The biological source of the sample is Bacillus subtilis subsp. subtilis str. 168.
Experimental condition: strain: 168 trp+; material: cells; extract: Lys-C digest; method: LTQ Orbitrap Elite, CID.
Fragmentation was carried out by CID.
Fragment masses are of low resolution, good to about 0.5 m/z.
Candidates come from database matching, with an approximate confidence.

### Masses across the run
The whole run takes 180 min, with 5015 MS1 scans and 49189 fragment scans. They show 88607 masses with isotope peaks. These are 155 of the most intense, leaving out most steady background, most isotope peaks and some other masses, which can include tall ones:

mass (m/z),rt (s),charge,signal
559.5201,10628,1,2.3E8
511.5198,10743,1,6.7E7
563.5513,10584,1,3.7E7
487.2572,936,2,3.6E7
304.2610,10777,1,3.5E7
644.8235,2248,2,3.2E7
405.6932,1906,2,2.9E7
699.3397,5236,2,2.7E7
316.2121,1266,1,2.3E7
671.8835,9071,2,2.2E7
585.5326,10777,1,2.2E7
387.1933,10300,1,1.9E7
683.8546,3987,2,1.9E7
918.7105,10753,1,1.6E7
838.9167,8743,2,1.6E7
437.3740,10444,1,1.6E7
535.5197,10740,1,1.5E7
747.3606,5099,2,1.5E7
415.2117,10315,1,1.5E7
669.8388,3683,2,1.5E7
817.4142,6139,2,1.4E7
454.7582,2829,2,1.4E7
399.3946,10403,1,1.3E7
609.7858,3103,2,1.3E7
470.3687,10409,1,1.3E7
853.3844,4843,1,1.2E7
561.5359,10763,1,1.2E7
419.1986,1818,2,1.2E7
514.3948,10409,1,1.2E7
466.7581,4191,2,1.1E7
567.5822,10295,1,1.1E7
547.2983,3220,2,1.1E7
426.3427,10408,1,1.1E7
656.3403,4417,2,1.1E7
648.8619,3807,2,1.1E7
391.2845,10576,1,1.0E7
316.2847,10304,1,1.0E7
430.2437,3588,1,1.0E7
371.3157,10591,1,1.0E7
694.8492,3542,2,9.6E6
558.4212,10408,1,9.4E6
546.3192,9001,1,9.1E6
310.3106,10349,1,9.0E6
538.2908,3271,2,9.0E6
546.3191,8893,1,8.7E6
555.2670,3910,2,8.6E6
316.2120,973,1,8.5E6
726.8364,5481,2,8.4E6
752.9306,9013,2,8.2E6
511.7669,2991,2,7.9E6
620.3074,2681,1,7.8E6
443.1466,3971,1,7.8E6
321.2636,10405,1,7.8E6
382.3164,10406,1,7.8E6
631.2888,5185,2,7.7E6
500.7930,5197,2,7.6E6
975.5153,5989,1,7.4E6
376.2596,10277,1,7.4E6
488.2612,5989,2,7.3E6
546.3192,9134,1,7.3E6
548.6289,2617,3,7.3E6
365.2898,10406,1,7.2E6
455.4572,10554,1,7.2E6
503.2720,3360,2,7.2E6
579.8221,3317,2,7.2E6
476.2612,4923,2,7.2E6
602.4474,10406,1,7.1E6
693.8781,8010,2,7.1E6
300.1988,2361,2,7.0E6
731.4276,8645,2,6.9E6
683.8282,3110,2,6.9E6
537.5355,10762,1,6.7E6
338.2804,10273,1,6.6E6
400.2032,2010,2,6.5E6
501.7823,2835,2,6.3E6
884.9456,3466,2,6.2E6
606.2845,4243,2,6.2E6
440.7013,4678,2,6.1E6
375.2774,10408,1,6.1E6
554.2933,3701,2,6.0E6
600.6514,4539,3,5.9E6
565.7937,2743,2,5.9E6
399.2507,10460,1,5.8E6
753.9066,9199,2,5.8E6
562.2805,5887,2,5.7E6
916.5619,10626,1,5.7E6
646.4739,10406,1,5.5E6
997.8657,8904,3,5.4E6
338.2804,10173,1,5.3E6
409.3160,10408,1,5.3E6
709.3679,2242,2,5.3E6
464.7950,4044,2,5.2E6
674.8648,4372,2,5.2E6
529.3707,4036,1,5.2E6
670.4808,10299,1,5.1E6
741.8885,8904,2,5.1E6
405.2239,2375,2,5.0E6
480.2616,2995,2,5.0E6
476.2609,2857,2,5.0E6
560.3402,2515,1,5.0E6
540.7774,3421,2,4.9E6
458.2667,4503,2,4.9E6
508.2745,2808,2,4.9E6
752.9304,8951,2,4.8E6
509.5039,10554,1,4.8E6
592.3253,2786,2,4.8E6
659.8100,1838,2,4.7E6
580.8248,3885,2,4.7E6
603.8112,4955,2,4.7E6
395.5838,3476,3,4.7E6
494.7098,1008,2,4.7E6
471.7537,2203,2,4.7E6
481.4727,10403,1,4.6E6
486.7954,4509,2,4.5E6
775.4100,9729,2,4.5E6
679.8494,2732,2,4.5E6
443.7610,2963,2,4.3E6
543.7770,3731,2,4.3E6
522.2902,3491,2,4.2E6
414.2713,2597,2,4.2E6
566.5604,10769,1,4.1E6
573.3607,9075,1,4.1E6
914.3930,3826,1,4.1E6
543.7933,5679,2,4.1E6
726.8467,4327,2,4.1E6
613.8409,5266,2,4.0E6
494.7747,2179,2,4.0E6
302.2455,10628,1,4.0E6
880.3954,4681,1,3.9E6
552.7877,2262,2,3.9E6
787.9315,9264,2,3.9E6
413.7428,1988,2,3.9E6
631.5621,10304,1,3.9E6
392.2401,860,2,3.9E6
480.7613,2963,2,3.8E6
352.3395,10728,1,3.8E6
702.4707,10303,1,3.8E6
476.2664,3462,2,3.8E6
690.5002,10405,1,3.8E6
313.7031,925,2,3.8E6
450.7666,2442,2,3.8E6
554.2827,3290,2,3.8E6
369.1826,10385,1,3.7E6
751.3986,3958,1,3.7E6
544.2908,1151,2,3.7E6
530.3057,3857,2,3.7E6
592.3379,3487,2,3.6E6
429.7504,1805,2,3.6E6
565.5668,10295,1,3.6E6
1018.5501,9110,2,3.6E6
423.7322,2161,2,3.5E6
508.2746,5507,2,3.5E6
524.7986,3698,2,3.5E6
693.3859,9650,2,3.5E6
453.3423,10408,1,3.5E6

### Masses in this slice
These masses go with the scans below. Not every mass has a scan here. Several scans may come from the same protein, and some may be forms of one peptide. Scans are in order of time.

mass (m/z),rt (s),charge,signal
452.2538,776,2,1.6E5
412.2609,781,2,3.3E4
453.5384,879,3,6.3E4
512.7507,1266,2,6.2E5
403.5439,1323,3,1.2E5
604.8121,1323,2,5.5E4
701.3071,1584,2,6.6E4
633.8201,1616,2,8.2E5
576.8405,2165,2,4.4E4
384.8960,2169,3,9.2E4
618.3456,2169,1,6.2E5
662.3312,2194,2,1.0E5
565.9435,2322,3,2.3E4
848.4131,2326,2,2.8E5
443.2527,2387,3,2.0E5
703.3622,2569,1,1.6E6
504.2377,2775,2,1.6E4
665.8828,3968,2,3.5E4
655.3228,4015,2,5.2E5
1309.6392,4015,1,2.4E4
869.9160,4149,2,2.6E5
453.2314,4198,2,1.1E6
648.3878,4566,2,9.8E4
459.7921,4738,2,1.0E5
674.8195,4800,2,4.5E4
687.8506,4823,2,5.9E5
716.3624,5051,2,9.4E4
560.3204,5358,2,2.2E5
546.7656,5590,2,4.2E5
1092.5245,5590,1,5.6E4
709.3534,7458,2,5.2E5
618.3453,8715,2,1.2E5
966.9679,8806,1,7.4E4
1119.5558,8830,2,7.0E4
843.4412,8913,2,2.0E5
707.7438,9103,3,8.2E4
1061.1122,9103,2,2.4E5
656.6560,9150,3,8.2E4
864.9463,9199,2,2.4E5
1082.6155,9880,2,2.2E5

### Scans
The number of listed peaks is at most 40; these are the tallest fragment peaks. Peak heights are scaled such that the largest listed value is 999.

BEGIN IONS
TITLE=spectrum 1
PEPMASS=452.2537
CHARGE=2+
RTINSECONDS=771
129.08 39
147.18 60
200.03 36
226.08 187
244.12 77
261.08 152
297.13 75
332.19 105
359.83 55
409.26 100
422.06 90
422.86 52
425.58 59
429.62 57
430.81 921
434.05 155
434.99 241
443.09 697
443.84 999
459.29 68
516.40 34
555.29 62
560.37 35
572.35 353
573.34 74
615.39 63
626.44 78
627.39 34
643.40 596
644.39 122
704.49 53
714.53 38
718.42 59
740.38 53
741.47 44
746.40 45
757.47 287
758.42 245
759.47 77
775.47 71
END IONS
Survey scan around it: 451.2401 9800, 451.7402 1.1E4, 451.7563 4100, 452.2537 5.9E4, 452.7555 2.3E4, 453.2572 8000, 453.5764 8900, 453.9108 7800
What it could be: {"[Carbamyl]-RSTALANK": "probable, 85%"}
From: Fumarate hydratase class II (fumC, P07343)
Peaks accounted for:
- 443.09: p-H2O++
- 643.40: b6+
- 572.35: b5+
- 757.47: b7+
- 261.08: y2+
- 644.39: b6+ iso1
- 332.19: y3+
- 626.44: b6-NH3+
- 244.12: y2-NH3+
- 573.34: b5+ iso1
- 459.29: b4+
- 615.39: a6+
- 555.29: b5-NH3+
- 147.18: y1+
- 740.38: b7-NH3+
- 704.49: y7+
- 129.08: y1-H2O+
- 200.03: b1+
- 516.40: y5+
- 627.39: b6-NH3+ iso1

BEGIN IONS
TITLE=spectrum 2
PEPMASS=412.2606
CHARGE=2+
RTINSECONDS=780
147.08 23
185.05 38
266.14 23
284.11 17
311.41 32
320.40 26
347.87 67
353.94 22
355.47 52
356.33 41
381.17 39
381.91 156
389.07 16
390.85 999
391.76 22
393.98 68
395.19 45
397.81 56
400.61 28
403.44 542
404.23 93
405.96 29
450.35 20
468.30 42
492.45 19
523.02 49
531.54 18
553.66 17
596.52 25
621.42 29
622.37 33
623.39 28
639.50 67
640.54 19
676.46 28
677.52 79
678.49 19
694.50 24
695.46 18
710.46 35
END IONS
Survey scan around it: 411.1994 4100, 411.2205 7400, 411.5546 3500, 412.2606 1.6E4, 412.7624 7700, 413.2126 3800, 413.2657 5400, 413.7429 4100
What it could be: {"IAK[Carbamyl]LAHK": "probable, 90%"}
From: Fumarate hydratase class II (fumC, P07343)
Peaks accounted for:
- 403.44: p-H2O++
- 677.52: b6+
- 639.50: y5+
- 355.47: y3+
- 468.30: y4+
- 710.46: y6+
- 622.37: y5-NH3+
- 147.08: y1+
- 640.54: y5+ iso1
- 678.49: b6+ iso1

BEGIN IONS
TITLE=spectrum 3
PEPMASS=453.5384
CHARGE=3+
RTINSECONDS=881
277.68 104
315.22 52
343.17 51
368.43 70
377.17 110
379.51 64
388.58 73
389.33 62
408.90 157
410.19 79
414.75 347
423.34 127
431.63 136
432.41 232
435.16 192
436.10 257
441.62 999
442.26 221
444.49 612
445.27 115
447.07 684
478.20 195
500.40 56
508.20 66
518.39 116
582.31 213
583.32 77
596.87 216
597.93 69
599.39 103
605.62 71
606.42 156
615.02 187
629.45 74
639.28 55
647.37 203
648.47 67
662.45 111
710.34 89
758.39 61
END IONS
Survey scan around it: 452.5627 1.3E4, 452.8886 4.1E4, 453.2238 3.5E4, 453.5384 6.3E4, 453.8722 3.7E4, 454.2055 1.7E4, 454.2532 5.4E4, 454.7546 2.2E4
What it could be: {"QHIEMNQSEDK": "secure, 98%"}
From: Uncharacterized protein YvfG (yvfG, P71066)
Peaks accounted for:
- 441.62: b7++
- 432.41: b7-H2O++
- 478.20: y4+
- 606.42: y5+
- 377.17: b6++
- 508.20: b4+
- 639.28: b5+

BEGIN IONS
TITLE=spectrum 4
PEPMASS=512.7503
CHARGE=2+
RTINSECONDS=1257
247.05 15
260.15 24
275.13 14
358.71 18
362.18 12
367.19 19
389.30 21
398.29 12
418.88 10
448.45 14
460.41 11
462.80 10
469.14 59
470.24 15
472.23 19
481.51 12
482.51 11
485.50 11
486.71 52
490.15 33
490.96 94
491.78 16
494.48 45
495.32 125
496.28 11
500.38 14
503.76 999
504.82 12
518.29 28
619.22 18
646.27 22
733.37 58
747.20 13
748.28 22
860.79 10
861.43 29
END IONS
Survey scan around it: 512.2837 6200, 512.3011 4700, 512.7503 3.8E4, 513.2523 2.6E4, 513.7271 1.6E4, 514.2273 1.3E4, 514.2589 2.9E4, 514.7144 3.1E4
What it could be: {"QYSQEELK": "secure, 99%"}
From: DNA-directed RNA polymerase subunit delta (rpoE, P12464)
Peaks accounted for:
- 503.76: p-H2O++
- 733.37: y6+
- 490.15: b4-NH3+
- 861.43: b7-NH3+
- 518.29: y4+
- 260.15: y2+
- 748.28: b6-NH3+
- 646.27: y5+
- 389.30: y3+

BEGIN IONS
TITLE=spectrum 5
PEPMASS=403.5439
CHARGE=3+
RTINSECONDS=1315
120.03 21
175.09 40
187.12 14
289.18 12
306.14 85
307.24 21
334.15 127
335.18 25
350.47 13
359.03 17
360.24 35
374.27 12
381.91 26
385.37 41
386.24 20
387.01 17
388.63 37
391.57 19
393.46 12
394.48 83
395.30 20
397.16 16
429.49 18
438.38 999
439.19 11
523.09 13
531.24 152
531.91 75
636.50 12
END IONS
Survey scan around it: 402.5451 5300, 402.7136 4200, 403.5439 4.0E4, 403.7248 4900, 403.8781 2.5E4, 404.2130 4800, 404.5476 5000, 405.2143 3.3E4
What it could be: {"FWGAQTQRSK": "secure, 99%"}
From: Fumarate hydratase class II (fumC, P07343)
Peaks accounted for:
- 438.38: y8++
- 531.24: y9++
- 334.15: b2+
- 306.14: a2+

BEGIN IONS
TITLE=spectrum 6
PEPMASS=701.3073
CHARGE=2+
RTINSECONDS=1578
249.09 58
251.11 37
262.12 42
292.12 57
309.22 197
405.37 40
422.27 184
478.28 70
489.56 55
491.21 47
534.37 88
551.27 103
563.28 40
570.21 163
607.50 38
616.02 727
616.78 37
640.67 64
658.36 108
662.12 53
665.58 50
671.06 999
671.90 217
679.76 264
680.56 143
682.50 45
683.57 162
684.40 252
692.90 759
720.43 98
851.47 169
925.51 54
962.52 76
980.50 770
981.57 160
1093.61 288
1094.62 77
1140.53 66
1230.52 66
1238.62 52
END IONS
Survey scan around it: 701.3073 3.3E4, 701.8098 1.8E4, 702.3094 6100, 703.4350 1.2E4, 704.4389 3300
Compared with scan 3, this peptide measures about 43.01 Da heavier. The peaks in common include that scan's y4+. Moved by the same mass: scan 3's b4+ to 551.27, b5+ to 682.50.
What it could be: {"[Carbamyl]-QHIEMNQSEDK": "probable, 85%"}
From: Uncharacterized protein YvfG (yvfG, P71066)
Peaks accounted for:
- 980.50: y8+
- 616.02: y10++
- 1093.61: y9+
- 309.22: b2+
- 422.27: b3+
- 851.47: y7+
- 981.57: y8+ iso1
- 551.27: b4+
- 720.43: y6+
- 534.37: b4-NH3+
- 1094.62: y9+ iso1
- 962.52: y8-H2O+
- 478.28: y4+
- 1140.53: b9+
- 1230.52: y10+
- 292.12: b2-NH3+
- 1238.62: b10-NH3+
- 682.50: b5+
- 262.12: y2+
- 405.37: b3-NH3+

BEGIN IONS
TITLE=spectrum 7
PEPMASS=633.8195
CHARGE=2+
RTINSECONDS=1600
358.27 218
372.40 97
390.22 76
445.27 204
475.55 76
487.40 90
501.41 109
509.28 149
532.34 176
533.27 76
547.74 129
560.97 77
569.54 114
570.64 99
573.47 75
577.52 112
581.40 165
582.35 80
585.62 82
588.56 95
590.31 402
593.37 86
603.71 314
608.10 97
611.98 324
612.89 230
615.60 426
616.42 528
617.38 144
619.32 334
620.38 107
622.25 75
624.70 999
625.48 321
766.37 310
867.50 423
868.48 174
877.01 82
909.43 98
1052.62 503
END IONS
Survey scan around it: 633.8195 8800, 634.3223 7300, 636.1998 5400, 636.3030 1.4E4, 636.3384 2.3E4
What it could be: {"LTGQTFSSSPNK": "secure, 99%"}
From: Fumarate hydratase class II (fumC, P07343)
Peaks accounted for:
- 624.70: p-H2O++
- 1052.62: y10+
- 867.50: y8+
- 619.32: y6+
- 766.37: y7+
- 358.27: y3+
- 445.27: y4+
- 532.34: y5+
- 868.48: y8+ iso1
- 577.52: y11++
- 501.41: b5+
- 620.38: y6+ iso1
- 909.43: b9+
- 533.27: y5+ iso1

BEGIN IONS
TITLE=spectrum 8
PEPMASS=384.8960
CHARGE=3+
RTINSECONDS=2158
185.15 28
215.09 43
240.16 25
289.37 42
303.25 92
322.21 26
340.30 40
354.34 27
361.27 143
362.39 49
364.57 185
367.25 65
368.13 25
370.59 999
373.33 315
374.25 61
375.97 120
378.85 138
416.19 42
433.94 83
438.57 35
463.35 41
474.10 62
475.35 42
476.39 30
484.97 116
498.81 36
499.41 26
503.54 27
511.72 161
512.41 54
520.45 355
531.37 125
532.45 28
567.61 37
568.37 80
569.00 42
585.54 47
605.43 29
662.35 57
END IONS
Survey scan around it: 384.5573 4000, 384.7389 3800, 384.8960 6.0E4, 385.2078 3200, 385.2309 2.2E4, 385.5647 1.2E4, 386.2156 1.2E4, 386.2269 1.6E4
What it could be: {"LAHK[Carbamyl]EGLTLK": "probable, 85%"}
From: Fumarate hydratase class II (fumC, P07343)
Peaks accounted for:
- 520.45: y9++
- 511.72: y9-H2O++ or y9-NH3++
- 361.27: y3+
- 531.37: y5+
- 484.97: y8++
- 362.39: y3+ iso1
- 340.30: b6++
- 532.45: y5+ iso1
- 185.15: b2+
- 322.21: b3+

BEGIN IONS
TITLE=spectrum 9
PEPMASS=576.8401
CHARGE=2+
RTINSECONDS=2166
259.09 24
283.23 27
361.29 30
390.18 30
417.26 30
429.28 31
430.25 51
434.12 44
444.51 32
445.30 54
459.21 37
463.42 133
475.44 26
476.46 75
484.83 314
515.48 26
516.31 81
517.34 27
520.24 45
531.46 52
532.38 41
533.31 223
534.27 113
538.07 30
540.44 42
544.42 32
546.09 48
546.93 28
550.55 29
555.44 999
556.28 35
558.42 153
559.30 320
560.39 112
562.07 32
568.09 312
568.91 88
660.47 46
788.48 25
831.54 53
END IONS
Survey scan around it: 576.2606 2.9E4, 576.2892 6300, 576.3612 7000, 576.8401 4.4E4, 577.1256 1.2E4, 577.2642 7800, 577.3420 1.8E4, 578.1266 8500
The same neutral mass as scan 8, at another charge and at about the same time. Recurring here: that scan's y3+, y5+ and y8++.
What it could be: {"LAHK[Carbamyl]EGLTLK": "favoured, 80%", "[Carbamyl]-LAHKEGLTLK": "outside chance, 5%"}
The doubt is over which residue is modified.
From: Fumarate hydratase class II (fumC, P07343)
Peaks accounted for (first sequence):
- 484.83: y8++
- 568.09: p-H2O++
- 831.54: y7+
- 531.46: y5+
- 660.47: y6+
- 361.29: y3+
- 475.44: b4-H2O+

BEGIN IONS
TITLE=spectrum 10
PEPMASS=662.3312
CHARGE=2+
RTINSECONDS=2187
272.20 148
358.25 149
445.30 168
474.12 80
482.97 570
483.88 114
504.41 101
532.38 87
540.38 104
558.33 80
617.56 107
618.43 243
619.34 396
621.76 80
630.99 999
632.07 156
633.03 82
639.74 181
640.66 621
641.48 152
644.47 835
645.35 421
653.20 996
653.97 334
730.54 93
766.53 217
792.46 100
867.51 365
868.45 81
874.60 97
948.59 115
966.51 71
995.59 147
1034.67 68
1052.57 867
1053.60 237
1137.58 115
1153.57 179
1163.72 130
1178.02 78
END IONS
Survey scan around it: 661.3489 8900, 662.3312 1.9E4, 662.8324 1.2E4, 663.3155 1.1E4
Against scan 7, the neutral mass is about 57.02 Da heavier. The peaks in common include scan 7's y3+, y4+, y5+, y6+, y7+, y8+ and y10+. Moved by the same mass: scan 7's b5+ to 558.33, b9+ to 966.51.
What it could be: {"[Carbamidomethyl]-LTGQTFSSSPNK": "favoured, 70%"}
From: Fumarate hydratase class II (fumC, P07343), if the peptide is right
Peaks accounted for:
- 653.20: p-H2O++
- 1052.57: y10+
- 619.34: y6+
- 867.51: y8+
- 1053.60: y10+ iso1
- 766.53: y7+
- 1153.57: y11+
- 445.30: y4+
- 358.25: y3+
- 272.20: b2+
- 995.59: y9+
- 948.59: b9-H2O+
- 540.38: b5-H2O+
- 792.46: b7+
- 532.38: y5+
- 868.45: y8+ iso1
- 558.33: b5+
- 966.51: b9+
- 1034.67: y10-H2O+

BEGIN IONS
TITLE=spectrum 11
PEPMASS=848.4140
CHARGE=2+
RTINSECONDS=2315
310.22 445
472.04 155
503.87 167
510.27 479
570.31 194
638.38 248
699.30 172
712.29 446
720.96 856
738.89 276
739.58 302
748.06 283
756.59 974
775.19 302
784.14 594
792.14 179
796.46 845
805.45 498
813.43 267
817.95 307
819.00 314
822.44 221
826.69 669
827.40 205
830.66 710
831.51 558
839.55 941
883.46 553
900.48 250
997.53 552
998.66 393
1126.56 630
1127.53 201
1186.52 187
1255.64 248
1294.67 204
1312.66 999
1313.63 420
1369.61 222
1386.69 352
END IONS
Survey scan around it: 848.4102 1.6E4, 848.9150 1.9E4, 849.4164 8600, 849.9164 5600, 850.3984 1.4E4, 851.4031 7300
What it could be: {"LAAQGEENSGTQSIYK": "secure, 99%"}
From: Uncharacterized oxidoreductase YkwC (ykwC, O34948)
Peaks accounted for:
- 1312.66: y12+
- 756.59: y14++
- 839.55: p-H2O++
- 720.96: y13++
- 796.46: y7+
- 1126.56: y10+
- 883.46: y8+
- 997.53: y9+
- 510.27: y4+
- 310.22: y2+
- 1313.63: y12+ iso1
- 998.66: y9+ iso1
- 1386.69: b14+
- 739.58: y6+
- 813.43: b8+
- 900.48: b9+
- 638.38: y5+
- 1255.64: y11+
- 1369.61: b14-NH3+
- 1294.67: y12-H2O+
- 1127.53: y10+ iso1
- 570.31: b6+
- 1186.52: b12+
- 792.14: y15++
- 699.30: b7+

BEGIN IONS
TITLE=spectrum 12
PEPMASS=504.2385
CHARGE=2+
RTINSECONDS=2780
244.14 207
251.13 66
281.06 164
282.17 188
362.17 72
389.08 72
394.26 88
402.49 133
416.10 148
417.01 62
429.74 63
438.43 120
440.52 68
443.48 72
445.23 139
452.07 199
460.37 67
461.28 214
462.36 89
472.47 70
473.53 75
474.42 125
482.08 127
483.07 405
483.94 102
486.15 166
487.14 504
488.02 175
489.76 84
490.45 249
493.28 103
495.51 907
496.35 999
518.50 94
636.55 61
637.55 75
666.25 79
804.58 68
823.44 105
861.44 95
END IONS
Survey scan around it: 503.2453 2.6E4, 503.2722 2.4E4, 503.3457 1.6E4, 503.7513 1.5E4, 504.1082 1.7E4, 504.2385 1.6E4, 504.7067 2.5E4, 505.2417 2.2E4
What it could be: {"[Gln->pyro-Glu]-QYSQEELK": "uncertain, 50%", "SEC[Carbamidomethyl]IEELK": "uncertain, 45%"}
Another sequence also explains some of the peaks.
From: DNA-directed RNA polymerase subunit delta (rpoE, P12464), if the peptide is right
Peaks accounted for (first sequence):
- 495.51: p-H2O++
- 490.45: b4+
- 861.44: b7+
- 518.50: y4+
- 362.17: b3+
- 472.47: b4-H2O+

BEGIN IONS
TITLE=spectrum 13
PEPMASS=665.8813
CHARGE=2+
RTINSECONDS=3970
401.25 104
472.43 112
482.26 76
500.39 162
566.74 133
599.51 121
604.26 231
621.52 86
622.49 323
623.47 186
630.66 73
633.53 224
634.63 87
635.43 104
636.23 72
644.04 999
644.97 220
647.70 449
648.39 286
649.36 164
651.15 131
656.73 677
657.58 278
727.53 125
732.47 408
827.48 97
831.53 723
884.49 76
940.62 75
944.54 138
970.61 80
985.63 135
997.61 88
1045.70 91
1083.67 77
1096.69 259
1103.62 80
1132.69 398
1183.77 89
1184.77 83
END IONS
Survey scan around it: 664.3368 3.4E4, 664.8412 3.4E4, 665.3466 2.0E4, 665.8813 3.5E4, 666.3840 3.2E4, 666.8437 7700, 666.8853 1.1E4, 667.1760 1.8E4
What it could be: {"VVSTLVQDQLTK": "secure, 99%"}
From: Uncharacterized protein YvfG (yvfG, P71066)
Peaks accounted for:
- 831.53: y7+
- 656.73: p-H2O++
- 732.47: y6+
- 1132.69: y10+
- 604.26: y5+
- 500.39: b5+
- 944.54: y8+
- 727.53: b7+
- 599.51: b6+
- 472.43: a5+
- 1045.70: y9+
- 1184.77: b11+
- 970.61: b9+
- 1083.67: b10+
- 482.26: b5-H2O+

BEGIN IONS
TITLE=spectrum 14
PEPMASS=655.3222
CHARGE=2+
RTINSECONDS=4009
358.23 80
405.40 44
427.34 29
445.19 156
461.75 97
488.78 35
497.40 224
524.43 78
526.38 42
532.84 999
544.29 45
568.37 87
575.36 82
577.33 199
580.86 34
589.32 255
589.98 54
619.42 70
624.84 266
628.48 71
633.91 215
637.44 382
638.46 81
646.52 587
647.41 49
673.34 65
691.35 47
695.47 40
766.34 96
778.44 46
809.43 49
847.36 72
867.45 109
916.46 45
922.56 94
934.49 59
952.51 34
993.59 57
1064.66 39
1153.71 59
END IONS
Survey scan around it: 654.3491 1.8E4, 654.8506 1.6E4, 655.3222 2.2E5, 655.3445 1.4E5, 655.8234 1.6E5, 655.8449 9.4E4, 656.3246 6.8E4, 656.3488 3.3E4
Against scan 7, this peptide measures about 43.01 Da heavier. Shared peaks include scan 7's y3+, y4+, y6+, y7+, y8+ and y11++. Shifted by that mass: that scan's b5+ to 544.29, b9+ to 952.51.
What it could be: {"[Carbamyl]-LTGQTFSSSPNK": "probable, 85%"}
From: Fumarate hydratase class II (fumC, P07343)
Peaks accounted for:
- 646.52: p-H2O++
- 577.33: y11++
- 445.19: y4+
- 867.45: y8+
- 766.34: y7+
- 568.37: y11-H2O++
- 358.23: y3+
- 847.36: b8-H2O+
- 619.42: y6+
- 673.34: b6-H2O+
- 934.49: b9-H2O+
- 1153.71: y11+
- 691.35: b6+
- 778.44: b7+
- 544.29: b5+
- 526.38: b5-H2O+
- 952.51: b9+
- 427.34: y4-H2O+

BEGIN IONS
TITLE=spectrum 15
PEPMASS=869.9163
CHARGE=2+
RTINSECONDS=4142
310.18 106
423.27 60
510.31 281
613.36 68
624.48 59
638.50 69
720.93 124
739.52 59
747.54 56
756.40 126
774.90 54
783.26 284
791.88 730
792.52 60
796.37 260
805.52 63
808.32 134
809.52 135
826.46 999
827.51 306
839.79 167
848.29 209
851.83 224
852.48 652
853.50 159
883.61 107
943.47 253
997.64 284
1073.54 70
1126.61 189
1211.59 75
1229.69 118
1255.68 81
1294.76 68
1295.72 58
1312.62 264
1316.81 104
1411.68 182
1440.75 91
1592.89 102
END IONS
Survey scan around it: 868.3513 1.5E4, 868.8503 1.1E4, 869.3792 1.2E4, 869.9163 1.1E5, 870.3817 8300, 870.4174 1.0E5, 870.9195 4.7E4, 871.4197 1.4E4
Against scan 11, this peptide measures about 43.00 Da heavier. Recurring here: scan 11's y8+, y9+, y10+, y11+, y12+, y13++, y14++ and y15++. Shifted by that mass: scan 11's b6+ to 613.36, b9+ to 943.47, b12+ to 1229.69.
What it could be: {"[Carbamyl]-LAAQGEENSGTQSIYK": "probable, 85%"}
From: Uncharacterized oxidoreductase YkwC (ykwC, O34948)
Peaks accounted for:
- 791.88: y15++
- 997.64: y9+
- 510.31: y4+
- 1312.62: y12+
- 796.37: y7+
- 943.47: b9+
- 1126.61: y10+
- 1411.68: b14-H2O+
- 756.40: y14++
- 720.93: y13++
- 1229.69: b12+
- 883.61: y8+
- 310.18: y2+
- 1316.81: b13+
- 1592.89: b15+
- 1440.75: y13+
- 1255.68: y11+
- 1211.59: b12-H2O+
- 1073.54: a11+
- 638.50: y5+
- 1294.76: y12-H2O+
- 613.36: b6+
- 423.27: y3+
- 739.52: y6+
- 747.54: y14-H2O++

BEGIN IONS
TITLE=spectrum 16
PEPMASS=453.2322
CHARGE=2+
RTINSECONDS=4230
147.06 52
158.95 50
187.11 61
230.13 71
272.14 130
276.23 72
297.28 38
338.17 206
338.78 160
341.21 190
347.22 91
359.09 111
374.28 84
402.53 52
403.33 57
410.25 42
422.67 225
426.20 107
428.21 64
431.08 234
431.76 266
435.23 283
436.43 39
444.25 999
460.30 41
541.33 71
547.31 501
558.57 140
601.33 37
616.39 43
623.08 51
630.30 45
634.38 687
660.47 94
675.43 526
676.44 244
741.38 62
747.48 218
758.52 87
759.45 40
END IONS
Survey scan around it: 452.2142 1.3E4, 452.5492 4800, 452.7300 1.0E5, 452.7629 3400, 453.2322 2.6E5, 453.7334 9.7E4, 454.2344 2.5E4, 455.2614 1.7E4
What it could be: {"[Carbamyl]-DLSSLAEK": "favoured, 80%"}
From: Purine nucleoside phosphorylase 1 (punA, P46354), if the peptide is right
Peaks accounted for:
- 444.25: p-H2O++
- 634.38: y6+
- 547.31: y5+
- 747.48: y7+
- 341.21: b3-H2O+
- 272.14: b2+
- 359.09: b3+
- 347.22: y3+
- 374.28: y7++
- 276.23: y2+
- 541.33: b5-H2O+
- 428.21: b4-H2O+
- 741.38: b7-H2O+
- 147.06: y1+
- 158.95: b1+
- 630.30: b6+
- 616.39: y6-H2O+
- 460.30: y4+

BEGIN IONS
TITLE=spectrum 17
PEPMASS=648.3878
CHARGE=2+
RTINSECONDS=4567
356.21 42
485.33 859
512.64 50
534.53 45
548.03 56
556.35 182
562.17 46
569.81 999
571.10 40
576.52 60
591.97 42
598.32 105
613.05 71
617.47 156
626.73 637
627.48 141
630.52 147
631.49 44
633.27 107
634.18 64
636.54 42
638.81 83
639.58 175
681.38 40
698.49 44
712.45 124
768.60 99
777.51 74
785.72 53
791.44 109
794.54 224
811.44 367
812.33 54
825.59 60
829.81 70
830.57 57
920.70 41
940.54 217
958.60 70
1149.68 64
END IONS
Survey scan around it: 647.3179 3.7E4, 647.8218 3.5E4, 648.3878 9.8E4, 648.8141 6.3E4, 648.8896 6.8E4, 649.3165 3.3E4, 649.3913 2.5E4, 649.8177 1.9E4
What it could be: {"IAK[Carbamyl]DLNIPIQK": "probable, 85%"}
From: Purine nucleoside phosphorylase 1 (punA, P46354)
Peaks accounted for:
- 485.33: y4+
- 811.44: b7+
- 794.54: b7-NH3+
- 940.54: y8+
- 556.35: y9++ or a5+
- 639.58: p-H2O++
- 712.45: y6+
- 598.32: y5+
- 1149.68: b10+
- 825.59: y7+
- 812.33: b7+ iso1
- 698.49: b6+
- 356.21: b3+
- 591.97: y10++
- 681.38: b6-NH3+

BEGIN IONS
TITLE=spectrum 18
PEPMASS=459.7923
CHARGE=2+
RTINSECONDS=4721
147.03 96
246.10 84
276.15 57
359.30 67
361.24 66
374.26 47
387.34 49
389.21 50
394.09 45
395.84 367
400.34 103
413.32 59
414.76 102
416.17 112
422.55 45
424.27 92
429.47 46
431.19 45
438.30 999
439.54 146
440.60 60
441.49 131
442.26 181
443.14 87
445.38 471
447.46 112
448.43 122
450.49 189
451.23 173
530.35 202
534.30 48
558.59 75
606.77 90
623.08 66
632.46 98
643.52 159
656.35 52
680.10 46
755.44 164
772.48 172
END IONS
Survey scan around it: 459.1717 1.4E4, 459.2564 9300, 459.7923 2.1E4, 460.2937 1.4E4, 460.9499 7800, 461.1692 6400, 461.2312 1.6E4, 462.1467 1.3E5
What it could be: {"AGFLK[Carbamyl]LVK": "probable, 90%"}
From: Purine nucleoside phosphorylase 1 (punA, P46354)
Peaks accounted for:
- 395.84: y6++
- 530.35: y4+
- 772.48: b7+
- 755.44: b7-NH3+
- 643.52: y5+
- 147.03: y1+
- 424.27: y7++
- 246.10: y2+
- 359.30: y3+
- 361.24: a4+
- 276.15: b3+
- 656.35: b6-NH3+
- 389.21: b4+

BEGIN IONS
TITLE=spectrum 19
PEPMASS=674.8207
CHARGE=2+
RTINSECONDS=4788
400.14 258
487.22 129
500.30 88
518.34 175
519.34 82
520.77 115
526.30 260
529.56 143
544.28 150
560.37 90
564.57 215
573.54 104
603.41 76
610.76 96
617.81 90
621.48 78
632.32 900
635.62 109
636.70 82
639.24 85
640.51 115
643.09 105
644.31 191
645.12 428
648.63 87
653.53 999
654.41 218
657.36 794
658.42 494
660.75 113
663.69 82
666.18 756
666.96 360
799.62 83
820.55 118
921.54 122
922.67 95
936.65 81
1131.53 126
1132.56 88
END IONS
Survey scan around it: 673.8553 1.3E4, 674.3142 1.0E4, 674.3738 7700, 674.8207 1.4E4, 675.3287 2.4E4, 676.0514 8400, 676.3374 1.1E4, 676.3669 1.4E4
What it could be: unknown

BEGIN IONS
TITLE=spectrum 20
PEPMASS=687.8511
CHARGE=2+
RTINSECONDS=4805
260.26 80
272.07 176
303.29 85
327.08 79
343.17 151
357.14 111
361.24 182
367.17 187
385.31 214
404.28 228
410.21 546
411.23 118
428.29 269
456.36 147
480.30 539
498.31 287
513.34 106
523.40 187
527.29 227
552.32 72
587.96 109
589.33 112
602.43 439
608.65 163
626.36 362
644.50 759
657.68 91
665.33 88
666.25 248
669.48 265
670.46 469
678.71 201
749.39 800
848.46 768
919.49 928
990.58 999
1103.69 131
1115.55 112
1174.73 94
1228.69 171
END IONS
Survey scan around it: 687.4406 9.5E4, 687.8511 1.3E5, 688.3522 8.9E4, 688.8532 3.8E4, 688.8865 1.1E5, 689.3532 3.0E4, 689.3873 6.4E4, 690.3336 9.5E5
What it could be: {"AEAIAAVC[Carbamidomethyl]DDVLK": "secure, 99%"}
From: Fumarate hydratase class II (fumC, P07343)
Peaks accounted for:
- 990.58: y9+
- 919.49: y8+
- 749.39: y6+
- 848.46: y7+
- 626.36: b7+
- 428.29: a5+
- 527.29: b6+
- 385.31: b4+
- 678.71: p-H2O++
- 367.17: b4-H2O+
- 272.07: b3+
- 1228.69: b12+
- 456.36: b5+ or y4-H2O+
- 1103.69: y10+
- 589.33: y5+
- 1115.55: b11+
- 587.96: y11++
- 1174.73: y11+
- 260.26: y2+
- 552.32: y10++

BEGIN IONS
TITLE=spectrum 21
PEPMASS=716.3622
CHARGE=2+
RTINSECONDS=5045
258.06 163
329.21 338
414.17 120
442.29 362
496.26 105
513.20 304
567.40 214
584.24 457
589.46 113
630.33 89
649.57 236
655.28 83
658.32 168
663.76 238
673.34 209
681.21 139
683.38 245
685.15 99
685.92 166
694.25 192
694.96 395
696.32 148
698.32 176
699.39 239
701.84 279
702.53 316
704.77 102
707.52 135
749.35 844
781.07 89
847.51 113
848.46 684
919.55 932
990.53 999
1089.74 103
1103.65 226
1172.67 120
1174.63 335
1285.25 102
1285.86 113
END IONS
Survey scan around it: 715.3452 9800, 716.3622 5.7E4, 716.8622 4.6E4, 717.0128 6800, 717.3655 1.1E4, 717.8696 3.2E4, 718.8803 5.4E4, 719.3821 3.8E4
Relative to scan 20, this peptide measures about 57.02 Da heavier. The peaks in common include scan 20's y5+, y6+, y7+, y8+, y9+, y10+ and y11+. Shifted by that mass: scan 20's b3+ to 329.21, b4+ to 442.29, b6+ to 584.24, b7+ to 683.38, b11+ to 1172.67.
What it could be: {"[Carbamidomethyl]-AEAIAAVC[Carbamidomethyl]DDVLK": "favoured, 70%"}
From: Fumarate hydratase class II (fumC, P07343), if the peptide is right
Peaks accounted for:
- 990.53: y9+
- 919.55: y8+
- 749.35: y6+
- 848.46: y7+
- 584.24: b6+
- 442.29: b4+
- 329.21: b3+
- 1174.63: y11+
- 513.20: b5+
- 683.38: b7+
- 1103.65: y10+
- 258.06: b2+
- 707.52: p-H2O++
- 1172.67: b11+
- 414.17: a4+
- 589.46: y5+

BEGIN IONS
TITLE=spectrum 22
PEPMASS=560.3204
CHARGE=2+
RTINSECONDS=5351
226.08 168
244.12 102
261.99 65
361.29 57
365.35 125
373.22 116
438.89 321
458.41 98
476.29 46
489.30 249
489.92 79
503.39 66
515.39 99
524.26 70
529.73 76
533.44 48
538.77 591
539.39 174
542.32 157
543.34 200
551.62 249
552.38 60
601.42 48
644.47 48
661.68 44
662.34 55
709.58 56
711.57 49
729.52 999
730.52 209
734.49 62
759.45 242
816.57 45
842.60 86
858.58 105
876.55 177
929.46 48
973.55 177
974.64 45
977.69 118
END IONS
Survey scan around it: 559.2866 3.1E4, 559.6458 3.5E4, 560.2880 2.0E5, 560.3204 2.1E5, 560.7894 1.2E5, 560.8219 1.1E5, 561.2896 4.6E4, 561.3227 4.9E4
What it could be: {"[Carbamyl]-VTFPVRVMK": "probable, 85%"}
From: Purine nucleoside phosphorylase 1 (punA, P46354)
Peaks accounted for:
- 729.52: y6+
- 438.89: y7++
- 489.30: y8++
- 551.62: p-H2O++
- 730.52: y6+ iso1
- 876.55: y7+
- 973.55: b8+
- 226.08: b2-H2O+
- 365.35: y6++
- 977.69: y8+
- 373.22: b3-H2O+
- 858.58: y7-H2O+
- 244.12: b2+
- 515.39: y4-H2O+
- 842.60: b7+
- 711.57: y6-H2O+
- 533.44: y4+
- 974.64: b8+ iso1

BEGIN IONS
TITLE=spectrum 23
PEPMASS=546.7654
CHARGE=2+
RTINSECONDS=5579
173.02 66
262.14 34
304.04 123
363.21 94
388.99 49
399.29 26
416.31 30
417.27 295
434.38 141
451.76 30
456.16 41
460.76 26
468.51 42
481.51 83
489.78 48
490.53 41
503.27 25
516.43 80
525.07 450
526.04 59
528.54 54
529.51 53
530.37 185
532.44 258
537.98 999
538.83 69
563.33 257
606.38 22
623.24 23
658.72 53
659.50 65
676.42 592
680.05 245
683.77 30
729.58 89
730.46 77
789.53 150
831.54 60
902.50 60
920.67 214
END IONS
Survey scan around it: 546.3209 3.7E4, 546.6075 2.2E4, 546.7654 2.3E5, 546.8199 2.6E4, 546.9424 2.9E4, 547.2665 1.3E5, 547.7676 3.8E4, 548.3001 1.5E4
What it could be: {"[Carbamyl]-EMILEATDK": "probable, 90%"}
From: Fumarate hydratase class II (fumC, P07343)
Peaks accounted for:
- 537.98: p-H2O++
- 676.42: y6+
- 417.27: b3+
- 563.33: y5+
- 920.67: y8+
- 530.37: b4+
- 789.53: y7+
- 434.38: y4+
- 304.04: b2+
- 363.21: y3+
- 173.02: b1+
- 902.50: y8-H2O+
- 831.54: b7+
- 262.14: y2+
- 416.31: y4-H2O+
- 460.76: y8++
- 399.29: b3-H2O+

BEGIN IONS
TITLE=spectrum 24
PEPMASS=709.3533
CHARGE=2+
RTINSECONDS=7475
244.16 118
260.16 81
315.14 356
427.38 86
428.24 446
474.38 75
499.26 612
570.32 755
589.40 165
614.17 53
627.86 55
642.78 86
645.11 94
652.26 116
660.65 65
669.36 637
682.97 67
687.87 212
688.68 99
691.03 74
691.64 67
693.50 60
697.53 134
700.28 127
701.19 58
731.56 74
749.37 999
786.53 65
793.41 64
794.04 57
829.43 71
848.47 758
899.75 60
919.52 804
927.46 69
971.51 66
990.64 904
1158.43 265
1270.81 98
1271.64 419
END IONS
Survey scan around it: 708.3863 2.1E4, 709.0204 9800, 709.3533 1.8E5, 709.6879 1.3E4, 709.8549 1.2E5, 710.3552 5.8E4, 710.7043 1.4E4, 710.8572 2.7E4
Compared with scan 20, this peptide measures about 43.00 Da heavier. Shared peaks include scan 20's y2+, y5+, y6+, y7+, y8+ and y9+. Moved by the same mass: that scan's b3+ to 315.14, b4+ to 428.24, b6+ to 570.32, b7+ to 669.36, b11+ to 1158.43.
What it could be: {"[Carbamyl]-AEAIAAVC[Carbamidomethyl]DDVLK": "probable, 90%"}
From: Fumarate hydratase class II (fumC, P07343)
Peaks accounted for:
- 749.37: y6+
- 990.64: y9+
- 919.52: y8+
- 848.47: y7+
- 570.32: b6+
- 669.36: b7+
- 499.26: b5+
- 428.24: b4+
- 1271.64: b12+
- 315.14: b3+
- 1158.43: b11+
- 589.40: y5+
- 700.28: p-H2O++
- 244.16: b2+
- 652.26: y12++
- 260.16: y2+
- 474.38: y4+
- 829.43: b8+
- 927.46: b9-NH3+

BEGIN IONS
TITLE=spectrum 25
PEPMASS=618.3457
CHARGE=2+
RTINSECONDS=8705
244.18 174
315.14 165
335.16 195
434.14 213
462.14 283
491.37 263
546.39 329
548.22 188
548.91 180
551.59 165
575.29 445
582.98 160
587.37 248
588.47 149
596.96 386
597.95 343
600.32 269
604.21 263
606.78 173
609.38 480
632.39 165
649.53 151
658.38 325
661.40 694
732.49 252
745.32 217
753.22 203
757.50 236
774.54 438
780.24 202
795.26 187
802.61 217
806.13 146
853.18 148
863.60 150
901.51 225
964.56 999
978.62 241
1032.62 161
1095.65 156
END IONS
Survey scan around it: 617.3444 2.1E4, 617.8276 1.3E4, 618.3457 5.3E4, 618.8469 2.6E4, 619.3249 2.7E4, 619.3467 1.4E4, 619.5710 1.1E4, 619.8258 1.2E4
What it could be: {"[Carbamyl]-TIGFIGLGVMGK": "probable, 90%"}
From: Uncharacterized oxidoreductase YkwC (ykwC, O34948)
Peaks accounted for:
- 661.40: y7+
- 609.38: p-H2O++
- 575.29: b5+
- 774.54: y8+
- 546.39: y11++
- 462.14: b4+
- 491.37: y5+
- 604.21: y6+
- 587.37: y6-NH3+
- 978.62: y10+
- 757.50: y8-NH3+
- 901.51: b9+
- 745.32: b7+
- 802.61: b8+
- 434.14: y4+
- 335.16: y3+
- 632.39: b6+
- 315.14: b3+
- 1032.62: b10+

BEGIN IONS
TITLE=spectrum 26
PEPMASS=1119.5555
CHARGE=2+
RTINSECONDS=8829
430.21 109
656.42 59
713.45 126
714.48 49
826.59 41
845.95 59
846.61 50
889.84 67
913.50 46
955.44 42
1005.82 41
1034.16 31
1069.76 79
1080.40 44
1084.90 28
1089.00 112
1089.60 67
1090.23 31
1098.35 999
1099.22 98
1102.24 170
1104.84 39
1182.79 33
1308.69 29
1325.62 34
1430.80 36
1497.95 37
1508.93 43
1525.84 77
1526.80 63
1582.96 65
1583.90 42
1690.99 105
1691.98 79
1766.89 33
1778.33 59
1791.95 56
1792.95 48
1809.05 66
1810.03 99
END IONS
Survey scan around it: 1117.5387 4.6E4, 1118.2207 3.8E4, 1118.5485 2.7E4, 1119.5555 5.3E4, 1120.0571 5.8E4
What it could be: {"[Carbamyl]-GAGTMSPYTFLRSIGPEPWK": "probable, 85%"}
From: Glycine--tRNA ligase alpha subunit (glyQ, P54380)
Peaks accounted for:
- 713.45: y6+
- 430.21: y3+
- 1690.99: y14+
- 1691.98: y14+ iso1
- 1069.76: y9+
- 1525.84: b14+
- 889.84: y15++
- 1809.05: b17+
- 1582.96: b15+
- 1526.80: b14+ iso1
- 845.95: y14++
- 656.42: y5+
- 1791.95: b17-NH3+
- 714.48: y6+ iso1
- 1792.95: b17-NH3+ iso1
- 913.50: y8+
- 1508.93: b14-NH3+
- 1583.90: b15+ iso1
- 1005.82: y17++
- 826.59: y7+
- 1497.95: a14+
- 1430.80: y12+
- 1325.62: b12+
- 1182.79: y10+
- 1034.16: y18++
- 1308.69: b12-NH3+

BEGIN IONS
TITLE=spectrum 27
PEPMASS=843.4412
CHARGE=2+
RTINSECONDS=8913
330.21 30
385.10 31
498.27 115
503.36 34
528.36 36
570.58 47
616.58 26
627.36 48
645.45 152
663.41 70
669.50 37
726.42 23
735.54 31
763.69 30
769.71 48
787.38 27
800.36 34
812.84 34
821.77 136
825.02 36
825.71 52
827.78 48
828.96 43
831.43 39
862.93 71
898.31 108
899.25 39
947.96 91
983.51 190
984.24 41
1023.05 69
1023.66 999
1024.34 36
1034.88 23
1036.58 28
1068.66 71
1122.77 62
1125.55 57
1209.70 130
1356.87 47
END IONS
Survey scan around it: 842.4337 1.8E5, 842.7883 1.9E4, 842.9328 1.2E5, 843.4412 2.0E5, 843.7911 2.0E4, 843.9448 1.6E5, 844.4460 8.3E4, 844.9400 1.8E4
What it could be: {"SELFSVPYFIENLK": "secure, 99%"}
From: Uncharacterized protein YvfG (yvfG, P71066)
Peaks accounted for:
- 1023.66: y8+
- 645.45: b6-H2O+
- 1209.70: y10+
- 663.41: b6+
- 1122.77: y9+
- 1356.87: y11+
- 503.36: y4+
- 735.54: y12++
- 330.21: b3+
- 616.58: y5+

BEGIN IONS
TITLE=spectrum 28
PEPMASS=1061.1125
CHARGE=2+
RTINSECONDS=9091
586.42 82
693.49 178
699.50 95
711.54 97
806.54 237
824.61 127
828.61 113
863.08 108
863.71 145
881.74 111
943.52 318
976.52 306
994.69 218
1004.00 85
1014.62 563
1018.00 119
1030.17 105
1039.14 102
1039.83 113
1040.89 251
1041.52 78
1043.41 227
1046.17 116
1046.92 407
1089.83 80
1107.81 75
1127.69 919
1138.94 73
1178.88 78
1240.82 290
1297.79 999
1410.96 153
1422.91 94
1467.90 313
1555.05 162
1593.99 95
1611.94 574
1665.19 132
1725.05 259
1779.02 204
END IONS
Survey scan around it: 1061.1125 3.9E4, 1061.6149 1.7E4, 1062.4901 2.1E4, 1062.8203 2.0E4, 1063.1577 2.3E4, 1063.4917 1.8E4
What it could be: {"IGLILGSGLGILADEIENPVK": "secure, 99%"}
From: Purine nucleoside phosphorylase 1 (punA, P46354)
Peaks accounted for:
- 1297.79: y12+
- 1127.69: y10+
- 1611.94: y16+
- 1014.62: y9+
- 943.52: y8+
- 1467.90: y14+
- 976.52: y19++
- 1240.82: y11+
- 1725.05: y17+
- 806.54: b9-H2O+ or y16++
- 994.69: b11+
- 1779.02: b18+
- 693.49: b8-H2O+
- 1555.05: y15+
- 1410.96: y13+
- 1665.19: b17+
- 824.61: b9+
- 828.61: y7+
- 881.74: b10+
- 863.08: y17++
- 711.54: b8+
- 699.50: y6+
- 1593.99: y16-H2O+
- 1422.91: b15+
- 586.42: y5+
- 1089.83: b12-H2O+
- 1178.88: b13+
- 1107.81: b12+

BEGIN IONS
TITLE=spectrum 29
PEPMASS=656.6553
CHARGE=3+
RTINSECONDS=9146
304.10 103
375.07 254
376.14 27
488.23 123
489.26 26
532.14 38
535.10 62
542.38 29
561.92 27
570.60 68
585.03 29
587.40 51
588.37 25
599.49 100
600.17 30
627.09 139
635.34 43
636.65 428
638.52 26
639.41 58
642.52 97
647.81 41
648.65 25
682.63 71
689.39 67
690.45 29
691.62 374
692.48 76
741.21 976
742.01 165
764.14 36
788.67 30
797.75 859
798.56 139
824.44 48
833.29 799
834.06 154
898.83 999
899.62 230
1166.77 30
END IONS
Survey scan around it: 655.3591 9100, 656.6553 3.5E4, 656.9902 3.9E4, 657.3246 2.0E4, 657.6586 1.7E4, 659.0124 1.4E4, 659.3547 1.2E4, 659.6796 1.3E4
What it could be: {"[Carbamyl]-EMALVEIAHELFEEHK": "probable, 90%"}
From: DNA-directed RNA polymerase subunit delta (rpoE, P12464)
Peaks accounted for:
- 898.83: y15++
- 741.21: y12++
- 797.75: y13++
- 833.29: y14++
- 691.62: y11++
- 375.07: b3+
- 627.09: y10++
- 488.23: b4+
- 304.10: b2+
- 599.49: y15+++
- 570.60: y9++
- 689.39: y5+
- 535.10: y8++
- 587.40: b5+
- 532.14: y13+++
- 690.45: y5+ iso1
- 542.38: y4+
- 376.14: b3+ iso1
- 489.26: b4+ iso1
- 588.37: b5+ iso1

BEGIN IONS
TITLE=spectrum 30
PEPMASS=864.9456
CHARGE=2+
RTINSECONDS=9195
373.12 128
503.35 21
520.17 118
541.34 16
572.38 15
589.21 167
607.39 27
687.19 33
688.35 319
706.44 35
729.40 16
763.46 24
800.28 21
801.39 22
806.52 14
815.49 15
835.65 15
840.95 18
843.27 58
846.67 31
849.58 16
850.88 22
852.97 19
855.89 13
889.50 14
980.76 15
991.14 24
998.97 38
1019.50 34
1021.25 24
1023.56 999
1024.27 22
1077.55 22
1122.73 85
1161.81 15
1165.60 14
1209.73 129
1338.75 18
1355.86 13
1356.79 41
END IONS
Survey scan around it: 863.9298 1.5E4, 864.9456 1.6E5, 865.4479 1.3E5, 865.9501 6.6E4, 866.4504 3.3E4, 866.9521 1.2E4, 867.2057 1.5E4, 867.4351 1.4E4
Against scan 27, the neutral mass is about 43.01 Da heavier. The peaks in common include scan 27's y4+, y8+, y9+, y10+ and y11+. Moved by the same mass: scan 27's b3+ to 373.12, b6+ to 706.44.
What it could be: {"[Carbamyl]-SELFSVPYFIENLK": "probable, 85%"}
From: Uncharacterized protein YvfG (yvfG, P71066)
Peaks accounted for:
- 1023.56: y8+
- 688.35: b6-H2O+
- 589.21: b5-H2O+
- 1209.73: y10+
- 373.12: b3+
- 520.17: b4+
- 1122.73: y9+
- 1356.79: y11+
- 706.44: b6+
- 607.39: b5+
- 763.46: y6+
- 503.35: y4+
- 800.28: y13++

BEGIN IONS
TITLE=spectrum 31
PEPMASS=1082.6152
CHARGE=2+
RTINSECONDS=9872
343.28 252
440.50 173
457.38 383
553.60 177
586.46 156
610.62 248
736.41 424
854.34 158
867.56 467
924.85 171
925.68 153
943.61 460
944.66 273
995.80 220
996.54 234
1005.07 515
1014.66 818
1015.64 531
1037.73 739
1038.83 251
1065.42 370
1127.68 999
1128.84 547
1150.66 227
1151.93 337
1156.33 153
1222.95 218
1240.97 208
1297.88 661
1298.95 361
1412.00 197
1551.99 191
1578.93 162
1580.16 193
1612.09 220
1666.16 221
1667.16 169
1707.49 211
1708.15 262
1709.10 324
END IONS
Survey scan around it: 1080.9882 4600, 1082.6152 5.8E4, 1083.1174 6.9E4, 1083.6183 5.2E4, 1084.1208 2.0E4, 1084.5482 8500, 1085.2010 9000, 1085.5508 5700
Compared with scan 28, this peptide measures about 43.01 Da heavier. Shared peaks include that scan's y5+, y8+, y9+, y10+, y11+, y12+ and y16+. Moved by the same mass: that scan's b9+ to 867.56, b10+ to 924.85, b11+ to 1037.73, b12+ to 1150.66, b17+ to 1708.15.
What it could be: {"[Carbamyl]-IGLILGSGLGILADEIENPVK": "probable, 90%"}
From: Purine nucleoside phosphorylase 1 (punA, P46354)
Peaks accounted for:
- 1127.68: y10+
- 1014.66: y9+
- 1037.73: b11+
- 1297.88: y12+
- 1128.84: y10+ iso1
- 1015.64: y9+ iso1
- 1005.07: y20++
- 867.56: b9+
- 943.61: y8+
- 736.41: b8-H2O+
- 457.38: y4+
- 1298.95: y12+ iso1
- 1709.10: b17+ iso1
- 944.66: y8+ iso1
- 1708.15: b17+
- 343.28: y3+
- 1038.83: b11+ iso1
- 610.62: b6+
- 996.54: y9-H2O+
- 1150.66: b12+
- 995.80: y20-H2O++
- 1612.09: y16+
- 1240.97: y11+
- 553.60: b5+
- 440.50: b4+
- 924.85: b10+
- 1578.93: b16+
- 854.34: y17-H2O++
- 586.46: y5+

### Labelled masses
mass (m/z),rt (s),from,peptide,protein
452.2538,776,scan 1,[Carbamyl]-RSTALANK,fumC
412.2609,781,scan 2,IAK[Carbamyl]LAHK,fumC
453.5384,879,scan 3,QHIEMNQSEDK,yvfG
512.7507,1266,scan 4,QYSQEELK,rpoE
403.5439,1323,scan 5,FWGAQTQRSK,fumC
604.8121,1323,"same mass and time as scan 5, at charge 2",FWGAQTQRSK,fumC
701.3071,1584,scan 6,[Carbamyl]-QHIEMNQSEDK,yvfG
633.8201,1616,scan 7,LTGQTFSSSPNK,fumC
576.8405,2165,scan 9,LAHK[Carbamyl]EGLTLK (site uncertain),fumC
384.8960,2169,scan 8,LAHK[Carbamyl]EGLTLK,fumC
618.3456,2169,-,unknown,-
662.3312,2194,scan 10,[Carbamidomethyl]-LTGQTFSSSPNK (uncertain),"fumC, if the peptide is right"
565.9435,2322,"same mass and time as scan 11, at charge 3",LAAQGEENSGTQSIYK,ykwC
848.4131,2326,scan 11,LAAQGEENSGTQSIYK,ykwC
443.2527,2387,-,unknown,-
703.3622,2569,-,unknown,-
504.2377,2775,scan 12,[Gln->pyro-Glu]-QYSQEELK (only a guess),"rpoE, if the peptide is right"
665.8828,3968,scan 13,VVSTLVQDQLTK,yvfG
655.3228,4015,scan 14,[Carbamyl]-LTGQTFSSSPNK,fumC
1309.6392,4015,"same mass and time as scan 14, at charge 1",[Carbamyl]-LTGQTFSSSPNK,fumC
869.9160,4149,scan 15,[Carbamyl]-LAAQGEENSGTQSIYK,ykwC
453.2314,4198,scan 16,[Carbamyl]-DLSSLAEK (uncertain),"punA, if the peptide is right"
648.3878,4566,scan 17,IAK[Carbamyl]DLNIPIQK,punA
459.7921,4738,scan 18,AGFLK[Carbamyl]LVK,punA
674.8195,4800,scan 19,unknown,-
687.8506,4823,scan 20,AEAIAAVC[Carbamidomethyl]DDVLK,fumC
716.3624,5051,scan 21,[Carbamidomethyl]-AEAIAAVC[Carbamidomethyl]DDVLK (uncertain),"fumC, if the peptide is right"
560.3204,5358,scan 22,[Carbamyl]-VTFPVRVMK,punA
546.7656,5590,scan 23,[Carbamyl]-EMILEATDK,fumC
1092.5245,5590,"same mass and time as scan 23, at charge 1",[Carbamyl]-EMILEATDK,fumC
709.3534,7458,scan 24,[Carbamyl]-AEAIAAVC[Carbamidomethyl]DDVLK,fumC
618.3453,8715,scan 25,[Carbamyl]-TIGFIGLGVMGK,ykwC
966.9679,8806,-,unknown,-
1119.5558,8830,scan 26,[Carbamyl]-GAGTMSPYTFLRSIGPEPWK,glyQ
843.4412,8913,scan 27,SELFSVPYFIENLK,yvfG
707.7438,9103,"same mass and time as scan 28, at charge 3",IGLILGSGLGILADEIENPVK,punA
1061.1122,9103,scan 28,IGLILGSGLGILADEIENPVK,punA
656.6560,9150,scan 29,[Carbamyl]-EMALVEIAHELFEEHK,rpoE
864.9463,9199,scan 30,[Carbamyl]-SELFSVPYFIENLK,yvfG
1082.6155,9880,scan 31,[Carbamyl]-IGLILGSGLGILADEIENPVK,punA

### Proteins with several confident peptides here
- Scans 1, 2, 5, 7, 8, 9, 14, 20, 23 and 24: 7 peptides of Fumarate hydratase class II (fumC, P07343). These scans cover residues 20-29, 52-59, 69-81, 211-219, 251-262 and 422-434 of its 462 residues. Scans 10 and 21 may belong here too.
- Scans 3, 6, 13, 27 and 30: 3 peptides of Uncharacterized protein YvfG (yvfG, P71066). These scans cover residues 2-26 and 37-48 of its 72 residues.
- Scans 4 and 29: 2 peptides of DNA-directed RNA polymerase subunit delta (rpoE, P12464). These scans cover residues 5-28 of its 173 residues. Scan 12 may belong here too.
- Scans 11, 15 and 25: 2 peptides of Uncharacterized oxidoreductase YkwC (ykwC, O34948). These scans cover residues 4-15 and 269-284 of its 288 residues.
- Scans 17, 18, 22, 28 and 31: 4 peptides of Purine nucleoside phosphorylase 1 (punA, P46354). These scans cover residues 22-42, 91-99, 169-179 and 257-264 of its 271 residues. Scan 16 may belong here too.